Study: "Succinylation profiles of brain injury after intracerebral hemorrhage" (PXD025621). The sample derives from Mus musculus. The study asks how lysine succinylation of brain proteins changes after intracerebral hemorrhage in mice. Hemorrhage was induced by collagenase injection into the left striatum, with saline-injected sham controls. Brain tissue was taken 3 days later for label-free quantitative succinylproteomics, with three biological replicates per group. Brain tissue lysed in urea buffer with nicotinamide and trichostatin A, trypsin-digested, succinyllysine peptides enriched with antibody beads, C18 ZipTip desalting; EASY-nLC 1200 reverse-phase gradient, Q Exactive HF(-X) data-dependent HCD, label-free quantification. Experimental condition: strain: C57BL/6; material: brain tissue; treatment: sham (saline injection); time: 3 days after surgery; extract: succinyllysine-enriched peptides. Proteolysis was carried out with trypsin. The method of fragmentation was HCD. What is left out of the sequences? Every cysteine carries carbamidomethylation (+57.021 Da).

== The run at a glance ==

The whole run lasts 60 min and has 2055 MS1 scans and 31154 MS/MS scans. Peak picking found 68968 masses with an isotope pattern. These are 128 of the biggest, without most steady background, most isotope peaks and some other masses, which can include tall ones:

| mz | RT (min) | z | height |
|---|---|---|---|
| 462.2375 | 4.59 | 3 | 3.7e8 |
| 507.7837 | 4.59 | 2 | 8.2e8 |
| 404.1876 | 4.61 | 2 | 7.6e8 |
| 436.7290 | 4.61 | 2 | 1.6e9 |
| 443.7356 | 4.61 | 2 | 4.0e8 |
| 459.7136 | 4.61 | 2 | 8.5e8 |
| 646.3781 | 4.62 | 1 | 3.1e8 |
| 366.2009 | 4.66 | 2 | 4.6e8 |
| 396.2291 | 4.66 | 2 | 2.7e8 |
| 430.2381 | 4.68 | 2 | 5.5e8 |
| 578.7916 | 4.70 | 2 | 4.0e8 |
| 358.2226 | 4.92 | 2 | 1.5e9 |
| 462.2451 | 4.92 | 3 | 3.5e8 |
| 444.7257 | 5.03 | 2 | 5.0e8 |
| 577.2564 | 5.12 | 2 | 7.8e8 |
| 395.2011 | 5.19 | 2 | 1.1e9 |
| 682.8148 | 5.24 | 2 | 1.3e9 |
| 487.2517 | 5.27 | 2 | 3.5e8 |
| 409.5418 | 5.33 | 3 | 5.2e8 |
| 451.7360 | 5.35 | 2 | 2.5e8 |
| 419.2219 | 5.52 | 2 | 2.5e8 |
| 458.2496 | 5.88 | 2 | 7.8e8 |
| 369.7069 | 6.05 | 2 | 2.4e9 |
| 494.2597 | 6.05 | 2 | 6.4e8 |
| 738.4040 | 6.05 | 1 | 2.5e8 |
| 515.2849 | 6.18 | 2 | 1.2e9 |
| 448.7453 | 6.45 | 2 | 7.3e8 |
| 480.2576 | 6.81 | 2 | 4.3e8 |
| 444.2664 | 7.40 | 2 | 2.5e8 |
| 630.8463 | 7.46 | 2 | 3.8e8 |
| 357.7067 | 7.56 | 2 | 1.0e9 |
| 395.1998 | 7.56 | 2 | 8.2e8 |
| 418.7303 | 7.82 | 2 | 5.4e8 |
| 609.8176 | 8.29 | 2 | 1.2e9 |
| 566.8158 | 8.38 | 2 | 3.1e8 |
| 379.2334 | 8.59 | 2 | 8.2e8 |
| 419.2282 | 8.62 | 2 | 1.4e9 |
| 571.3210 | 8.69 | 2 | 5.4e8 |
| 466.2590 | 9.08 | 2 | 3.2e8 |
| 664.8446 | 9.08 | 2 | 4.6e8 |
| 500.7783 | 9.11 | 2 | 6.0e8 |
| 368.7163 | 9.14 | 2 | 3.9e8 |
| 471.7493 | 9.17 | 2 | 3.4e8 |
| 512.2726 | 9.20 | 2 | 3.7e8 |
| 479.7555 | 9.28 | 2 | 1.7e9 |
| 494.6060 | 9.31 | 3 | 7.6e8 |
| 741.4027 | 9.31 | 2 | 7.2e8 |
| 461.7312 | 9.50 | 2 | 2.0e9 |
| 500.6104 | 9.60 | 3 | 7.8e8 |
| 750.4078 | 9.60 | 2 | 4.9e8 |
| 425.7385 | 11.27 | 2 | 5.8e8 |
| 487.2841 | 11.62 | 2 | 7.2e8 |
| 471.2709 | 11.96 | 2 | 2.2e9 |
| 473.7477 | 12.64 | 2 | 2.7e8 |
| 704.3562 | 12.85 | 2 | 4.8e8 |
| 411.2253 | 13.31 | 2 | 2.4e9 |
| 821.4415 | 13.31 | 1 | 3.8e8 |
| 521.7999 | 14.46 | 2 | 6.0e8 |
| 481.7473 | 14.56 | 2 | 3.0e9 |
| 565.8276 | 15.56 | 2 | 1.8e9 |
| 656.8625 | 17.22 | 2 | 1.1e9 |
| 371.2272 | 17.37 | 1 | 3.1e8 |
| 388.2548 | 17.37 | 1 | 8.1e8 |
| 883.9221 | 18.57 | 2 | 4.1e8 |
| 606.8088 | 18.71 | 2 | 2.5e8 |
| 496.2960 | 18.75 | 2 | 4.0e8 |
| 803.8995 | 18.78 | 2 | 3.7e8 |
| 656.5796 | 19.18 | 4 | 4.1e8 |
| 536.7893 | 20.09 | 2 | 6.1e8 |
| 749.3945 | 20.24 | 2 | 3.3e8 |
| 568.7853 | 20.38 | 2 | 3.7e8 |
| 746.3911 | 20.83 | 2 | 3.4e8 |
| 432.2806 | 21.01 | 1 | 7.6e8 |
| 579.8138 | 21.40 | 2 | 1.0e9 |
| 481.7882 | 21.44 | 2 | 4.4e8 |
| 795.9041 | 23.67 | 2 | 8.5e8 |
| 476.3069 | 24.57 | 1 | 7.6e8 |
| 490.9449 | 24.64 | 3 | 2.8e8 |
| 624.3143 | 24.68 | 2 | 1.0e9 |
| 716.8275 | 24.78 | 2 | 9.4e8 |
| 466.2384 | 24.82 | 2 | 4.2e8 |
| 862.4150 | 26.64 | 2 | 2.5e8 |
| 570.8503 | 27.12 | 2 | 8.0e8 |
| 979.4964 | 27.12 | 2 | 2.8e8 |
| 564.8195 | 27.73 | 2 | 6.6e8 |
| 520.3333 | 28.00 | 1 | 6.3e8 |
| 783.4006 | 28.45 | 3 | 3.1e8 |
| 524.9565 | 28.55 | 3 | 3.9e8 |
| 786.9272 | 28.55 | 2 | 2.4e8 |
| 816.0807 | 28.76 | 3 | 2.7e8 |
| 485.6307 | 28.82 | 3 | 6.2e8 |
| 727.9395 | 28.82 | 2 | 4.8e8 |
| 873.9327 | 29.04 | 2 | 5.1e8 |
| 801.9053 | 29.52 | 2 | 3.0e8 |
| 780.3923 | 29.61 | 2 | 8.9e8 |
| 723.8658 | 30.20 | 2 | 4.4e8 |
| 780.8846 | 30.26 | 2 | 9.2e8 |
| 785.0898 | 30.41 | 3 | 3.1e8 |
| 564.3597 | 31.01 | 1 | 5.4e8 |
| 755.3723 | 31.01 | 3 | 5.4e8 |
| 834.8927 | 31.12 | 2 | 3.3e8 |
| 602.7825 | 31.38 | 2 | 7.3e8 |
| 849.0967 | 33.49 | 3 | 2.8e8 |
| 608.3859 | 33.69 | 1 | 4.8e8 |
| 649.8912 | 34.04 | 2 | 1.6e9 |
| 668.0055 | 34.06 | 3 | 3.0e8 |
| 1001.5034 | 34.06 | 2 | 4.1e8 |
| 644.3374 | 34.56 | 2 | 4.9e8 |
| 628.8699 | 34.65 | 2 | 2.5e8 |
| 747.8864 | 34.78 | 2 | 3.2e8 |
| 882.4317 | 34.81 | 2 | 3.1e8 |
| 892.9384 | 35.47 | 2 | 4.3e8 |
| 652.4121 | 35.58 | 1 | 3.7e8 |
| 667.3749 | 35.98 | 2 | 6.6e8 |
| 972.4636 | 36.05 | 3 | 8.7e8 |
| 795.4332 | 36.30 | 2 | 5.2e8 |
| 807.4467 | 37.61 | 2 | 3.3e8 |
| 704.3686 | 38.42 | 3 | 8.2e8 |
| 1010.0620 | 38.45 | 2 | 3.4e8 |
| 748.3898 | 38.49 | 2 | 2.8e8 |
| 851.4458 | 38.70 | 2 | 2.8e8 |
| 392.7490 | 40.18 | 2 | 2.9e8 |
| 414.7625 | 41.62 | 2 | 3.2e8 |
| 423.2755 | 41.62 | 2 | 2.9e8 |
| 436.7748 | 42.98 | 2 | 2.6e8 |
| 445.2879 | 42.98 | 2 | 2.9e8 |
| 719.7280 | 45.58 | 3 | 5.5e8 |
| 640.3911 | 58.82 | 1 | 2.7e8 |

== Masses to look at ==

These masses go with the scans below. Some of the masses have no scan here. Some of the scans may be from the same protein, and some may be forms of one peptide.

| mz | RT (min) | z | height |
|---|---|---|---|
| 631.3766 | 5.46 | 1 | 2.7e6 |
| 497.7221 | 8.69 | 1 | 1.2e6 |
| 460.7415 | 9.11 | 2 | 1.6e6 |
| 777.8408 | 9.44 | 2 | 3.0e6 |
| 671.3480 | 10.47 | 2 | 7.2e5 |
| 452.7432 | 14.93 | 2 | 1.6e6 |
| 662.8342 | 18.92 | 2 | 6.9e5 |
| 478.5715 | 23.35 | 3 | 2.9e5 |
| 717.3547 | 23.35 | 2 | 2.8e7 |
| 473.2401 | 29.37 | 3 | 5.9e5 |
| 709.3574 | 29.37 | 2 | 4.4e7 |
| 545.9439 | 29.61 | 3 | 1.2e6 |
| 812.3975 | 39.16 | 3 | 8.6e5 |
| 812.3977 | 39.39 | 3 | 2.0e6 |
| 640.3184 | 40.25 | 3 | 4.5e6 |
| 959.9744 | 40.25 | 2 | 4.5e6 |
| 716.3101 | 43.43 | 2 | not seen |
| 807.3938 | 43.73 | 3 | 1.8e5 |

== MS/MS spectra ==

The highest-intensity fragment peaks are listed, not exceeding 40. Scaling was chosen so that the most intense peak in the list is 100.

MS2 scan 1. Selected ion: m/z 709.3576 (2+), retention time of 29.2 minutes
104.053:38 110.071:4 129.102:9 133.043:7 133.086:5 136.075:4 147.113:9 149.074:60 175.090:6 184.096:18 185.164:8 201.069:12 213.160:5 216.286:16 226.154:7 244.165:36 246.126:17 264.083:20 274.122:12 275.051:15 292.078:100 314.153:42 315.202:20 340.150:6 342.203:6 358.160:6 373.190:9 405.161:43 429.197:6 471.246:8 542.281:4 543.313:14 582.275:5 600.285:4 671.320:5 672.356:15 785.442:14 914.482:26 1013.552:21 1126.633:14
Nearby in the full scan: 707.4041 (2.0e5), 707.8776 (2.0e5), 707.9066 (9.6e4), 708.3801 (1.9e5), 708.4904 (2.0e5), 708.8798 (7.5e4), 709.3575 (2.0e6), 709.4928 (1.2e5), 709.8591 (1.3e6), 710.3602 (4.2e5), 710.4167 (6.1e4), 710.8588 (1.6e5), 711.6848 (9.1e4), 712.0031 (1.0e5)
Explained peaks: 292.078 -> b(2) | 405.161 -> b(3) | 104.053 -> Imm-M | 244.165 -> y(2) | 914.482 -> y(7) | 1013.552 -> y(8) | 315.202 -> y(3) | 264.083 -> a(2) | 246.126 -> CL-CO internal | 672.356 -> y(5) | 1126.633 -> y(9) | 543.313 -> y(4) | 785.442 -> y(6) | 274.122 -> CL internal | 129.102 -> y(1)-H2O | 147.113 -> y(1) | 373.190 -> CLV internal | 185.164 -> LV-CO internal | 471.246 -> IEK(succ) internal | 133.043 -> Imm-C(cam) | 226.154 -> y(2)-H2O | 429.197 -> EK(succ)A internal | 342.203 -> LVE internal | 358.160 -> EK(succ) internal | 340.150 -> EK(succ)-H2O internal | 213.160 -> LV internal | 542.281 -> IEK(succ)A internal | 600.285 -> EIEK(succ) internal
Likeliest peptide: MCLVEIEK(succ)APK (0.99)
Source protein: NADH-ubiquinone oxidoreductase 75 kDa subunit, mitochondrial (Ndufs1, Q91VD9)

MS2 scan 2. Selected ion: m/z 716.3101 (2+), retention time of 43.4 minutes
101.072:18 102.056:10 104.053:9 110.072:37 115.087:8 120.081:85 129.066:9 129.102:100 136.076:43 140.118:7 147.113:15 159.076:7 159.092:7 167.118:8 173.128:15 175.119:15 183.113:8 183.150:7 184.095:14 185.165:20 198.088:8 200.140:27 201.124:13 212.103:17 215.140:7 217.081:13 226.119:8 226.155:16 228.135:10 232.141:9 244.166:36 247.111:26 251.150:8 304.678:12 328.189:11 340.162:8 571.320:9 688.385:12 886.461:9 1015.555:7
Explained peaks: no ion series assigned
Likeliest peptide: not identified

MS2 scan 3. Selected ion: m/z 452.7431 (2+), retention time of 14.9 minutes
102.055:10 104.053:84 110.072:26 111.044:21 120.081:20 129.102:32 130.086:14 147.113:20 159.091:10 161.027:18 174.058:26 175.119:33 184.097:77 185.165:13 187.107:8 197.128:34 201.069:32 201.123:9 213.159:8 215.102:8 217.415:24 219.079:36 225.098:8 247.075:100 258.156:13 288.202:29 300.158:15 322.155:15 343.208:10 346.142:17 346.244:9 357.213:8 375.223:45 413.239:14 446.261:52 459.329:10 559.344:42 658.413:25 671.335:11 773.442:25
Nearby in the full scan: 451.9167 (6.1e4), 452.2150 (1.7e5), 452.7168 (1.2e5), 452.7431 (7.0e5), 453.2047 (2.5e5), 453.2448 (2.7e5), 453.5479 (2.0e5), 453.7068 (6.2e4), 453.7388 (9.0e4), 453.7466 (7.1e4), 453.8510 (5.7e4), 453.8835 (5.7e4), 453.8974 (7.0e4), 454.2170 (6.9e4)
Explained peaks: 247.075 -> b(2) | 104.053 -> Imm-M | 446.261 -> y(3) | 375.223 -> y(2) | 559.344 -> y(4) | 219.079 -> a(2) | 129.102 -> y(1)-H2O | 773.442 -> y(6) | 658.413 -> y(5) | 147.113 -> y(1) | 346.142 -> b(3) | 413.239 -> LAK(succ) internal | 130.086 -> y(1)-NH3 | 185.165 -> VL-CO internal | 213.159 -> VL internal | 357.213 -> y(2)-H2O | 215.102 -> DV internal | 187.107 -> DV-CO internal
Likeliest peptide: MDVLAK(succ)K (0.99)
Source protein: Proline dehydrogenase 1, mitochondrial (Prodh, Q9WU79)

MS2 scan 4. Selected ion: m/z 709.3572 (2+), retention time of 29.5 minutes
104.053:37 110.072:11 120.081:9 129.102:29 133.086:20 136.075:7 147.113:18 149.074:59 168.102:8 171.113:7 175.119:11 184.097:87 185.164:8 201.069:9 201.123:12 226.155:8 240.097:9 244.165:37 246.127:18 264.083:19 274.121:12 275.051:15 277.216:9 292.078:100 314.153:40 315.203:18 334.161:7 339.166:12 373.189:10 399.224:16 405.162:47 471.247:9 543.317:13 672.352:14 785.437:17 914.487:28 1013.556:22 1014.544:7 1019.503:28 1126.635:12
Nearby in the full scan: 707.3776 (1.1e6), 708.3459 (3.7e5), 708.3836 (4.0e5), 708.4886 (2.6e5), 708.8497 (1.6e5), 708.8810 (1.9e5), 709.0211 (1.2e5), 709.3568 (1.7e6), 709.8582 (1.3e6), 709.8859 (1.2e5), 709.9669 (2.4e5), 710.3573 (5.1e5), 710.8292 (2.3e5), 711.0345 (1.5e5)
Same precursor as scan 1 and at about the same time. Recurring here: that scan's y(2), y(3), y(4), y(5), y(6), y(7), y(8) and y(9).
Explained peaks: 292.078 -> b(2) | 405.162 -> b(3) | 244.165 -> y(2) | 104.053 -> Imm-M | 129.102 -> y(1)-H2O | 914.487 -> y(7) | 1013.556 -> y(8) | 264.083 -> a(2) | 315.203 -> y(3) | 147.113 -> y(1) | 246.127 -> CL-CO internal | 785.437 -> y(6) | 672.352 -> y(5) | 543.317 -> y(4) | 1126.635 -> y(9) | 274.121 -> CL internal | 373.189 -> CLV internal | 471.247 -> IEK(succ) internal | 226.155 -> y(2)-H2O
Likeliest peptide: MCLVEIEK(succ)APK (0.99)
Source protein: NADH-ubiquinone oxidoreductase 75 kDa subunit, mitochondrial (Ndufs1, Q91VD9)

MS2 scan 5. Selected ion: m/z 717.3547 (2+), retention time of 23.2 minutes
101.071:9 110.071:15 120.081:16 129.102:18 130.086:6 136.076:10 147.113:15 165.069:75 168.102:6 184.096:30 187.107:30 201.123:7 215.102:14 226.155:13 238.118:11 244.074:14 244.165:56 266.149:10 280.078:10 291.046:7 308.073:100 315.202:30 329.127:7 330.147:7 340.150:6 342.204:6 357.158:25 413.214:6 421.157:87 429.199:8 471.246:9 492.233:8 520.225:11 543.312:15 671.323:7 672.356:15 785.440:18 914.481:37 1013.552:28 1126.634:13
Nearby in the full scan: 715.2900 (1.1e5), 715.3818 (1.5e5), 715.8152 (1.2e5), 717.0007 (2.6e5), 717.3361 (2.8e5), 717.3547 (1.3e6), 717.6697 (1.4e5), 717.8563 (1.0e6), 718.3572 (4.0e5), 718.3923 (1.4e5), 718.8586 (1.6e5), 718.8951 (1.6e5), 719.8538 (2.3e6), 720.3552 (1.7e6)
Against scan 1, this peptide measures about 15.99 Da heavier. Shared peaks include that scan's y(2), y(3), y(4), y(5), y(6), y(7), y(8) and y(9). Shifted by that mass: scan 1's b(2) to 308.073, b(3) to 421.157.
Explained peaks: 308.073 -> b(2) | 421.157 -> b(3) | 244.165 -> y(2) | 914.481 -> y(7) | 315.202 -> y(3) | 1013.552 -> y(8) | 357.158 -> b(3)-CH4SO | 129.102 -> y(1)-H2O | 785.440 -> y(6) | 672.356 -> y(5) | 147.113 -> y(1) | 543.312 -> y(4) | 244.074 -> b(2)-CH4SO | 226.155 -> y(2)-H2O | 1126.634 -> y(9) | 520.225 -> b(4) | 280.078 -> a(2) | 471.246 -> IEK(succ) internal | 429.199 -> EK(succ)A internal | 492.233 -> a(4) | 342.204 -> LVE internal | 130.086 -> y(1)-NH3
Likeliest peptide: M(ox)CLVEIEK(succ)APK (0.99)
Source protein: NADH-ubiquinone oxidoreductase 75 kDa subunit, mitochondrial (Ndufs1, Q91VD9)

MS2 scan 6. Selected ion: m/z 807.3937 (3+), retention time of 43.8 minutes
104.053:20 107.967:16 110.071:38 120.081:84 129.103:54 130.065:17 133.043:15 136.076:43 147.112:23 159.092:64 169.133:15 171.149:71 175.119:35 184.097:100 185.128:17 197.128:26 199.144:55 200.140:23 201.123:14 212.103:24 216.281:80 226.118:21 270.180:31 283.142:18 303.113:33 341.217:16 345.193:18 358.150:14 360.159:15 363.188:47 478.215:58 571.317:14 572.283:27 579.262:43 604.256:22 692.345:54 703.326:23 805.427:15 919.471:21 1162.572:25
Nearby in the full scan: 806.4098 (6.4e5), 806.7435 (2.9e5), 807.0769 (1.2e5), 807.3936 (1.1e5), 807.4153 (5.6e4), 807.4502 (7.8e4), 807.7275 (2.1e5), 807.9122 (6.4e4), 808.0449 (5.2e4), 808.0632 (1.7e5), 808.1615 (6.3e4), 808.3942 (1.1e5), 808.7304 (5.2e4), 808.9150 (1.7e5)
Explained peaks: 171.149 -> a(2) | 159.092 -> Imm-W | 478.215 -> y(4) | 199.144 -> b(2) | 129.103 -> y(1)-H2O | 692.345 -> y(6) | 363.188 -> y(3) | 579.262 -> y(5) | 303.113 -> AAC internal | 270.180 -> b(3) | 572.283 -> b(6) | 197.128 -> PV internal | 1162.572 -> y(10) | 147.112 -> y(1) | 703.326 -> b(7) | 919.471 -> y(8) | 104.053 -> Imm-M | 341.217 -> b(4) | 805.427 -> y(7) | 169.133 -> PV-CO internal | 360.159 -> MK(succ) internal | 133.043 -> Imm-C(cam) | 358.150 -> GWN internal
Likeliest peptide: VVAACAMPVMK(succ)GWNILTN(deam)SEK (0.40)
Source protein: NADH-ubiquinone oxidoreductase 75 kDa subunit, mitochondrial (Ndufs1, Q91VD9), if the peptide is right

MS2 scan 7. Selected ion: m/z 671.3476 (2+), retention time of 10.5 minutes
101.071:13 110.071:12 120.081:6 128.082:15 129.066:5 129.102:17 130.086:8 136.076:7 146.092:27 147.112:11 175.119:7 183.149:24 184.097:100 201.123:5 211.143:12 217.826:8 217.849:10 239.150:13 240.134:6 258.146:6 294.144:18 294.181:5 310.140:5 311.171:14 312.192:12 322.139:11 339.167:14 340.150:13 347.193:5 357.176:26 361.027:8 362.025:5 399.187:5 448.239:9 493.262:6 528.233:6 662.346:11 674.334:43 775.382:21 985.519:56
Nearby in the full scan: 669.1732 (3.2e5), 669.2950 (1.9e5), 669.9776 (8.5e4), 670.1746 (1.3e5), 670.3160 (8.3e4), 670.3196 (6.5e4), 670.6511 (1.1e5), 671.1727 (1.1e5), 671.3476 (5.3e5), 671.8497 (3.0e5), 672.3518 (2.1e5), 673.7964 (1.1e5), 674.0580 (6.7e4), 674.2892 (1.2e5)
Explained peaks: 985.519 -> y(9) | 674.334 -> y(6) | 357.176 -> b(2) | 775.382 -> y(7) | 129.102 -> y(1)-H2O | 339.167 -> b(2)-H2O | 340.150 -> b(2)-NH3 | 101.071 -> a(1) | 312.192 -> PIT internal | 147.112 -> y(1) | 662.346 -> prec-H2O^2 | 448.239 -> y(4) | 130.086 -> y(1)-NH3 | 493.262 -> y(9)^2 | 258.146 -> y(2)-H2O | 528.233 -> PETAE internal | 347.193 -> y(3) | 399.187 -> PETA internal | 294.181 -> PIT-H2O internal
Likeliest peptide: QK(succ)PITPETAEK (0.99)
Source protein: Cell division control protein 42 homolog (Cdc42, P60766)

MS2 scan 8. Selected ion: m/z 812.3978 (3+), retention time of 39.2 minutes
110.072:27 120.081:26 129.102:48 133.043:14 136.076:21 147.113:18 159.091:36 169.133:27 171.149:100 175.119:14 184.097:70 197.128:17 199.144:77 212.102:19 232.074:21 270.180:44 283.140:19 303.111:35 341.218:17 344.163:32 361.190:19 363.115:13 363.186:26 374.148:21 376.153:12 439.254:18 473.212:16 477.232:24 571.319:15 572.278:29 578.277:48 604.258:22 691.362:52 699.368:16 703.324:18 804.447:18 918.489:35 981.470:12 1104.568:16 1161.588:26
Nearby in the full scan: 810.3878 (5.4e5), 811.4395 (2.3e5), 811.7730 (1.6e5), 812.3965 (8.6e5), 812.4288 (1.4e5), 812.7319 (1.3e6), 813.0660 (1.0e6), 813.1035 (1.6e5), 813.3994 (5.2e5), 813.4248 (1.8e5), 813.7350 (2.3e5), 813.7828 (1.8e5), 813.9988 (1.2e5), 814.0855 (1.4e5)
Explained peaks: 171.149 -> a(2) | 199.144 -> b(2) | 691.362 -> y(6) | 578.277 -> y(5) | 129.102 -> y(1)-H2O | 270.180 -> b(3) | 159.091 -> Imm-W | 303.111 -> AAC internal | 918.489 -> y(8) | 344.163 -> PVM(ox) internal | 572.278 -> PVM(ox)K(succ) internal | 169.133 -> PV-CO internal | 1161.588 -> y(10) | 363.186 -> y(3) | 477.232 -> y(4) | 232.074 -> AC internal | 374.148 -> AACA internal | 703.324 -> b(7) | 804.447 -> y(7) | 147.113 -> y(1) | 197.128 -> PV internal | 341.218 -> b(4) | 1104.568 -> y(9) | 133.043 -> Imm-C(cam) | 363.115 -> CAM internal | 376.153 -> M(ox)K(succ) internal
Likeliest peptide: VVAACAMPVM(ox)K(succ)GWNILTNSEK (0.95)
Source protein: NADH-ubiquinone oxidoreductase 75 kDa subunit, mitochondrial (Ndufs1, Q91VD9)

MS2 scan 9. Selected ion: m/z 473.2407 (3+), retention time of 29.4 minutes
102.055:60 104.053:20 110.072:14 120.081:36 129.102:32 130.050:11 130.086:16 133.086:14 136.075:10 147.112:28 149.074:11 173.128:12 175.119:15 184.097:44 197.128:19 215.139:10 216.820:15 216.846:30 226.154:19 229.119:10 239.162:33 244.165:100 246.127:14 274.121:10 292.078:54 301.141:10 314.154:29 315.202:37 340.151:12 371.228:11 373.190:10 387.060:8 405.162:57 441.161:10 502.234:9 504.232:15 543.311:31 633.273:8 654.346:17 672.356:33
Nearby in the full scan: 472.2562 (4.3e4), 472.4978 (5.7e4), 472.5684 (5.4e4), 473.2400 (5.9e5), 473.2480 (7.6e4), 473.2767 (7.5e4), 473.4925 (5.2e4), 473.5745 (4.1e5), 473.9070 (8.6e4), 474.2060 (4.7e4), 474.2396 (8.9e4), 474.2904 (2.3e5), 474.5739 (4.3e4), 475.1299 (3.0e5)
The same neutral mass as scan 1, at another charge and at about the same time. Recurring here: scan 1's b(2), b(3), y(1), y(2), y(3), y(4) and y(5).
Explained peaks: 244.165 -> y(2) | 102.055 -> Imm-E | 405.162 -> b(3) | 292.078 -> b(2) | 315.202 -> y(3) | 672.356 -> y(5) | 129.102 -> y(1)-H2O | 543.311 -> y(4) | 147.112 -> y(1) | 104.053 -> Imm-M | 226.154 -> y(2)-H2O | 654.346 -> y(5)-H2O | 130.086 -> y(1)-NH3 | 504.232 -> b(4) | 246.127 -> CL-CO internal | 373.190 -> CLV internal | 229.119 -> VE internal | 274.121 -> CL internal | 502.234 -> CLVE internal | 633.273 -> b(5)
Likeliest peptide: MCLVEIEK(succ)APK (0.99)
Source protein: NADH-ubiquinone oxidoreductase 75 kDa subunit, mitochondrial (Ndufs1, Q91VD9)

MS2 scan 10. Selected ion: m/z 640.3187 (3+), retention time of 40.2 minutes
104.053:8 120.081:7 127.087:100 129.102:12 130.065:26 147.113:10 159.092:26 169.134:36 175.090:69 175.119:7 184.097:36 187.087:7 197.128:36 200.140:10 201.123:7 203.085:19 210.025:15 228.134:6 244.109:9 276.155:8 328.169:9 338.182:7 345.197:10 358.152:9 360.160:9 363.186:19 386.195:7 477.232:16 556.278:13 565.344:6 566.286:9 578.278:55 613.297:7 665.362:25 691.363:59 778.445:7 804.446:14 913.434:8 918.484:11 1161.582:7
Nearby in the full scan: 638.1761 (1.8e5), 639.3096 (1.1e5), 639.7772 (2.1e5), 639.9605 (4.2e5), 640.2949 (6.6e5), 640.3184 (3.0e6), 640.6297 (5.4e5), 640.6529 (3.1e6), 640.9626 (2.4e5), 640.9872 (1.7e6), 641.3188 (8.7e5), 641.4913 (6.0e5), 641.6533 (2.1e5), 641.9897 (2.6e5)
Against scan 8, the neutral mass is about 516.24 Da lighter. Shared peaks include that scan's y(1), y(3), y(4), y(5), y(6), y(7), y(8) and y(10).
Explained peaks: 175.090 -> a(2) | 691.363 -> y(6) | 578.278 -> y(5) | 169.134 -> PV-CO internal | 197.128 -> PV internal | 159.092 -> Imm-W | 203.085 -> b(2) | 363.186 -> y(3) | 477.232 -> y(4) | 804.446 -> y(7) | 556.278 -> PVMK(succ) internal | 129.102 -> y(1)-H2O | 918.484 -> y(8) | 200.140 -> NI-CO internal | 147.113 -> y(1) | 244.109 -> GW internal | 360.160 -> MK(succ) internal | 358.152 -> GWN internal | 328.169 -> MPV internal | 104.053 -> Imm-M | 276.155 -> y(2) | 613.297 -> PVMK(succ)G internal | 1161.582 -> y(10) | 228.134 -> NI internal
Likeliest peptide: AMPVMK(succ)GWNILTNSEK (0.90)
Source protein: NADH-ubiquinone oxidoreductase 75 kDa subunit, mitochondrial (Ndufs1, Q91VD9)

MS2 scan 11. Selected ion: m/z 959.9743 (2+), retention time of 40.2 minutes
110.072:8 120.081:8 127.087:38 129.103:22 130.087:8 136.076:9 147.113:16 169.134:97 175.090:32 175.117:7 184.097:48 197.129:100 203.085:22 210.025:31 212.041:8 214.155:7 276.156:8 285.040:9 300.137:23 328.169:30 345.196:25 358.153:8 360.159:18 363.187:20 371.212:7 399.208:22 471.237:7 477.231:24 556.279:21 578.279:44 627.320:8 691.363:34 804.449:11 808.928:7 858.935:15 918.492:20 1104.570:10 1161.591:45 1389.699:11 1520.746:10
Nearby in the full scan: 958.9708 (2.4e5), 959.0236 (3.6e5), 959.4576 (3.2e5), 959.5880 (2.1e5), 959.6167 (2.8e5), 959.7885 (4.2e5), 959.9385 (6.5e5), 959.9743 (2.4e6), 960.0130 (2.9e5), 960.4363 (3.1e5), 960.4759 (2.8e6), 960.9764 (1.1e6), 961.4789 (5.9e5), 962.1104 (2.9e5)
Same neutral mass as scan 10, in a different charge state and at about the same time. Shared peaks include that scan's y(2), y(3), y(4), y(5), y(6), y(7), y(8) and y(10).
Explained peaks: 197.129 -> PV internal | 169.134 -> PV-CO internal | 1161.591 -> y(10) | 578.279 -> y(5) | 691.363 -> y(6) | 175.090 -> a(2) | 328.169 -> MPV internal | 477.231 -> y(4) | 300.137 -> b(3) | 129.103 -> y(1)-H2O | 399.208 -> b(4) | 203.085 -> b(2) | 556.279 -> PVMK(succ) internal | 918.492 -> y(8) | 363.187 -> y(3) | 360.159 -> MK(succ) internal | 147.113 -> y(1) | 858.935 -> y(14)^2 | 804.449 -> y(7) | 1389.699 -> y(11) | 1104.570 -> y(9) | 1520.746 -> y(12) | 276.156 -> y(2) | 358.153 -> GWN internal | 130.087 -> y(1)-NH3 | 371.212 -> a(4) | 471.237 -> GWNI internal
Likeliest peptide: AMPVMK(succ)GWNILTNSEK (0.90)
Source protein: NADH-ubiquinone oxidoreductase 75 kDa subunit, mitochondrial (Ndufs1, Q91VD9)

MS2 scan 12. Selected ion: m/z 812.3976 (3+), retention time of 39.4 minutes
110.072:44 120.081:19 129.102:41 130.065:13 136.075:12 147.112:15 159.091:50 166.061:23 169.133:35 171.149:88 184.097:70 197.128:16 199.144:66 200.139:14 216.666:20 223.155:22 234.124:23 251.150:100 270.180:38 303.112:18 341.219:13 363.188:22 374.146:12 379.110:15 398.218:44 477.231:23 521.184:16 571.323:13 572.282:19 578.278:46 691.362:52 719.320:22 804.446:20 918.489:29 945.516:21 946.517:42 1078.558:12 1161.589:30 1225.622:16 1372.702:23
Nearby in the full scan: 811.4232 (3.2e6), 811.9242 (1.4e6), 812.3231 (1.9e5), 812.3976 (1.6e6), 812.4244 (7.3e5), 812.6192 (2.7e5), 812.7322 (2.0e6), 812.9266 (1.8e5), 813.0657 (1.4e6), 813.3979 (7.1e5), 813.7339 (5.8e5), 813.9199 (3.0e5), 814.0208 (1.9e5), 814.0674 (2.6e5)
The same precursor as scan 8 and at about the same time. A modification may sit on another residue here, which would move the fragments between the two sites. Shared peaks include scan 8's y(1), y(3), y(4), y(5), y(6), y(7), y(8) and y(10).
Explained peaks: 171.149 -> a(2) | 199.144 -> b(2) | 691.362 -> y(6) | 159.091 -> Imm-W | 578.278 -> y(5) | 129.102 -> y(1)-H2O | 270.180 -> b(3) | 169.133 -> PV-CO internal | 1161.589 -> y(10) | 918.489 -> y(8) | 477.231 -> y(4) | 719.320 -> b(7) | 363.188 -> y(3) | 804.446 -> y(7) | 572.282 -> b(6) | 303.112 -> AAC internal | 197.128 -> PV internal | 147.112 -> y(1) | 379.110 -> CAM(ox) internal | 341.219 -> b(4)
Likeliest peptide: VVAACAM(ox)PVMK(succ)GWNILTNSEK (0.90); else VVAACAMPVM(ox)K(succ)GWNILTNSEK (0.05)
Positional isomers that this scan does not fully resolve.
Source protein: NADH-ubiquinone oxidoreductase 75 kDa subunit, mitochondrial (Ndufs1, Q91VD9)

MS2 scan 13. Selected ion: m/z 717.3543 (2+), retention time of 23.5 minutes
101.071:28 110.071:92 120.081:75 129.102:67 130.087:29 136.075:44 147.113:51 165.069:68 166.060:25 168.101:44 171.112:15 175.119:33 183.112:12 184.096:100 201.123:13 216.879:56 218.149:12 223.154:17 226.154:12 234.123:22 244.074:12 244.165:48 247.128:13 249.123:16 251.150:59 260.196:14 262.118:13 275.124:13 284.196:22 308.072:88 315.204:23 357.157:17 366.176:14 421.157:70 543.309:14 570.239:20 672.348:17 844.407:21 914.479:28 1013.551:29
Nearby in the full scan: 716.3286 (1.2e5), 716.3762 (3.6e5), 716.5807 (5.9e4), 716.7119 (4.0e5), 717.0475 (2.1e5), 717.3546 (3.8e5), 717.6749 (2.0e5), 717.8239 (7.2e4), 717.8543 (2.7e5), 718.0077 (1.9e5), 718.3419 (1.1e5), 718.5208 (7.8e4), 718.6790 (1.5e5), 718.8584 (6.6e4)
Same precursor as scan 5 and at about the same time. Recurring here: scan 5's b(3), y(1), y(2), y(3), y(4), y(5), y(7) and y(8).
Explained peaks: 308.072 -> b(2) | 421.157 -> b(3) | 129.102 -> y(1)-H2O | 147.113 -> y(1) | 244.165 -> y(2) | 1013.551 -> y(8) | 130.087 -> y(1)-NH3 | 914.479 -> y(7) | 315.204 -> y(3) | 357.157 -> b(3)-CH4SO | 672.348 -> y(5) | 543.309 -> y(4) | 244.074 -> b(2)-CH4SO | 226.154 -> y(2)-H2O
Likeliest peptide: M(ox)CLVEIEK(succ)APK (0.99)
Source protein: NADH-ubiquinone oxidoreductase 75 kDa subunit, mitochondrial (Ndufs1, Q91VD9)

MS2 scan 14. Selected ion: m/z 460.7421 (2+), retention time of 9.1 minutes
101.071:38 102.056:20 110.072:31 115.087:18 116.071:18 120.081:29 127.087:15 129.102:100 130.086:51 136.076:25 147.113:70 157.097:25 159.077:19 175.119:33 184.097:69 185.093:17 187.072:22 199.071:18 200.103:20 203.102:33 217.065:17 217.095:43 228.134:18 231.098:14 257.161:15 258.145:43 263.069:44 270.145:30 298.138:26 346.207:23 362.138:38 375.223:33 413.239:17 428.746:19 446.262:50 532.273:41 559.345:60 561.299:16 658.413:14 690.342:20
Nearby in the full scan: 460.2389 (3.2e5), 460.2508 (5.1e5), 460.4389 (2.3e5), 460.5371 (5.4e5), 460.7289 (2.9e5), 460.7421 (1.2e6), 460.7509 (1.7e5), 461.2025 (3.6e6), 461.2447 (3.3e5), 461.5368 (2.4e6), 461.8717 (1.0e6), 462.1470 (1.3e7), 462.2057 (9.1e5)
Compared with scan 3, the neutral mass is about 16.00 Da heavier. The peaks in common include that scan's y(1), y(2), y(3), y(4) and y(5). Shifted by that mass: that scan's b(2) to 263.069, b(3) to 362.138.
Explained peaks: 129.102 -> y(1)-H2O | 147.113 -> y(1) | 559.345 -> y(4) | 130.086 -> y(1)-NH3 | 446.262 -> y(3) | 263.069 -> b(2) | 362.138 -> b(3) | 375.223 -> y(2) | 298.138 -> b(3)-CH4SO | 199.071 -> b(2)-CH4SO | 413.239 -> LAK(succ) internal | 658.413 -> y(5)
Likeliest peptide: M(ox)DVLAK(succ)K (0.99)
Source protein: Proline dehydrogenase 1, mitochondrial (Prodh, Q9WU79)

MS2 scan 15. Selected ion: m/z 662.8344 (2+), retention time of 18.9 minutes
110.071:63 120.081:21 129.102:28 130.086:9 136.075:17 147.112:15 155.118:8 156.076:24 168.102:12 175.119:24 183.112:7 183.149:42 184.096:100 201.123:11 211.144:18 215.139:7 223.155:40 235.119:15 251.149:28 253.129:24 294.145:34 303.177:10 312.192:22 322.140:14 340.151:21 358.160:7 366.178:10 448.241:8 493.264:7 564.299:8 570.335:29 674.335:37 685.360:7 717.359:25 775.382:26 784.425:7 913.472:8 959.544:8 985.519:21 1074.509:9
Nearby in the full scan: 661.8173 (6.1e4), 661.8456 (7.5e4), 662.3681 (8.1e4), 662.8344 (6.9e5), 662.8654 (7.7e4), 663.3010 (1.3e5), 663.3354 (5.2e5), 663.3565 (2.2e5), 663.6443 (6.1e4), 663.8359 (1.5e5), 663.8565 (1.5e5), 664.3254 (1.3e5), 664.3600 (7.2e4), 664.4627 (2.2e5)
Relative to scan 7, this peptide measures about 17.03 Da lighter. The peaks in common include that scan's y(1), y(4), y(6), y(7), y(9) and y(9)^2. Moved by the same mass: that scan's b(2) to 340.151.
Explained peaks: 674.335 -> y(6) | 129.102 -> y(1)-H2O | 775.382 -> y(7) | 312.192 -> PIT internal | 985.519 -> y(9) | 340.151 -> b(2) | 147.112 -> y(1) | 322.140 -> b(2)-H2O | 130.086 -> y(1)-NH3 | 448.241 -> y(4) | 493.264 -> y(9)^2
Likeliest peptide: (pyro)-QK(succ)PITPETAEK (0.99)
Source protein: Cell division control protein 42 homolog (Cdc42, P60766)

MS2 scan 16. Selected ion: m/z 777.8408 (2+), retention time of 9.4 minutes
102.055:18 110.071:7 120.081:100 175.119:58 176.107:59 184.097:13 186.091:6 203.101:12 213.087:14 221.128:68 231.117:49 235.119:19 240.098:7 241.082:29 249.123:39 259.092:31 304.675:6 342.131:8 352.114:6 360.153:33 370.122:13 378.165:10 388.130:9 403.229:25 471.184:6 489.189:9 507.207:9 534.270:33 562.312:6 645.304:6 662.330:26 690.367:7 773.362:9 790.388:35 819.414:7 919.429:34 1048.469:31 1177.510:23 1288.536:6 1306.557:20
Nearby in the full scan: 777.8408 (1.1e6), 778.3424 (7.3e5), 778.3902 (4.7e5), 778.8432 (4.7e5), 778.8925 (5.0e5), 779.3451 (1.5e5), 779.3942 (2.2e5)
Explained peaks: 120.081 -> Imm-F | 221.128 -> a(2) | 175.119 -> y(1) | 249.123 -> b(2) | 790.388 -> y(5) | 919.429 -> y(6) | 360.153 -> b(3)-H2O | 534.270 -> y(3) | 259.092 -> EE internal | 1048.469 -> y(7) | 241.082 -> EE-H2O internal | 662.330 -> y(4) | 403.229 -> y(2) | 1177.510 -> y(8) | 1306.557 -> y(9) | 102.055 -> Imm-E | 378.165 -> b(3) | 773.362 -> y(5)-NH3 | 507.207 -> b(4) | 645.304 -> y(4)-NH3 | 1288.536 -> y(9)-H2O
Likeliest peptide: FTEEEEQQMK(succ)R (0.99)
Source protein: Proline dehydrogenase 1, mitochondrial (Prodh, Q9WU79)

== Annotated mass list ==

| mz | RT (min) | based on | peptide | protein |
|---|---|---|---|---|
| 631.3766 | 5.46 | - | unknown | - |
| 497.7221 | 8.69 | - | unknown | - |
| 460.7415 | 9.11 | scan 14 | M(ox)DVLAK(succ)K | Prodh |
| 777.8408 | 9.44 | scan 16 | FTEEEEQQMK(succ)R | Prodh |
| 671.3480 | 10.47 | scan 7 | QK(succ)PITPETAEK | Cdc42 |
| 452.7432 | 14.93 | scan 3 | MDVLAK(succ)K | Prodh |
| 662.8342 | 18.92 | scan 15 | (pyro)-QK(succ)PITPETAEK | Cdc42 |
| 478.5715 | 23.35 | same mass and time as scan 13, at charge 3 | M(ox)CLVEIEK(succ)APK | Ndufs1 |
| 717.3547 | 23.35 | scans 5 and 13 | M(ox)CLVEIEK(succ)APK | Ndufs1 |
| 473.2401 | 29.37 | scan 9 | MCLVEIEK(succ)APK | Ndufs1 |
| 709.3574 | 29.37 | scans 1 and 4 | MCLVEIEK(succ)APK | Ndufs1 |
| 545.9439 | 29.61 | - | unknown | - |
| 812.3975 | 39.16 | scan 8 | VVAACAMPVM(ox)K(succ)GWNILTNSEK | Ndufs1 |
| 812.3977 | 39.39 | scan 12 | VVAACAM(ox)PVMK(succ)GWNILTNSEK (site uncertain) | Ndufs1 |
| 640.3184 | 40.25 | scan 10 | AMPVMK(succ)GWNILTNSEK | Ndufs1 |
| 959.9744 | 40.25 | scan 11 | AMPVMK(succ)GWNILTNSEK | Ndufs1 |
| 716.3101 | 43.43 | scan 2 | unknown | - |
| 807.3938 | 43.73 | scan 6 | VVAACAMPVMK(succ)GWNILTN(deam)SEK (only a guess) | Ndufs1, if the peptide is right |

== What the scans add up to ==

- Scans 1, 4, 5, 8, 9, 10, 11, 12 and 13: 3 peptides of NADH-ubiquinone oxidoreductase 75 kDa subunit, mitochondrial (Ndufs1, Q91VD9). These scans cover residues 77-108 of its 727 residues. Scan 6 may belong here too.
- Scans 3, 14 and 16: 2 peptides of Proline dehydrogenase 1, mitochondrial (Prodh, Q9WU79). These scans cover residues 347-357 and 362-368 of its 599 residues.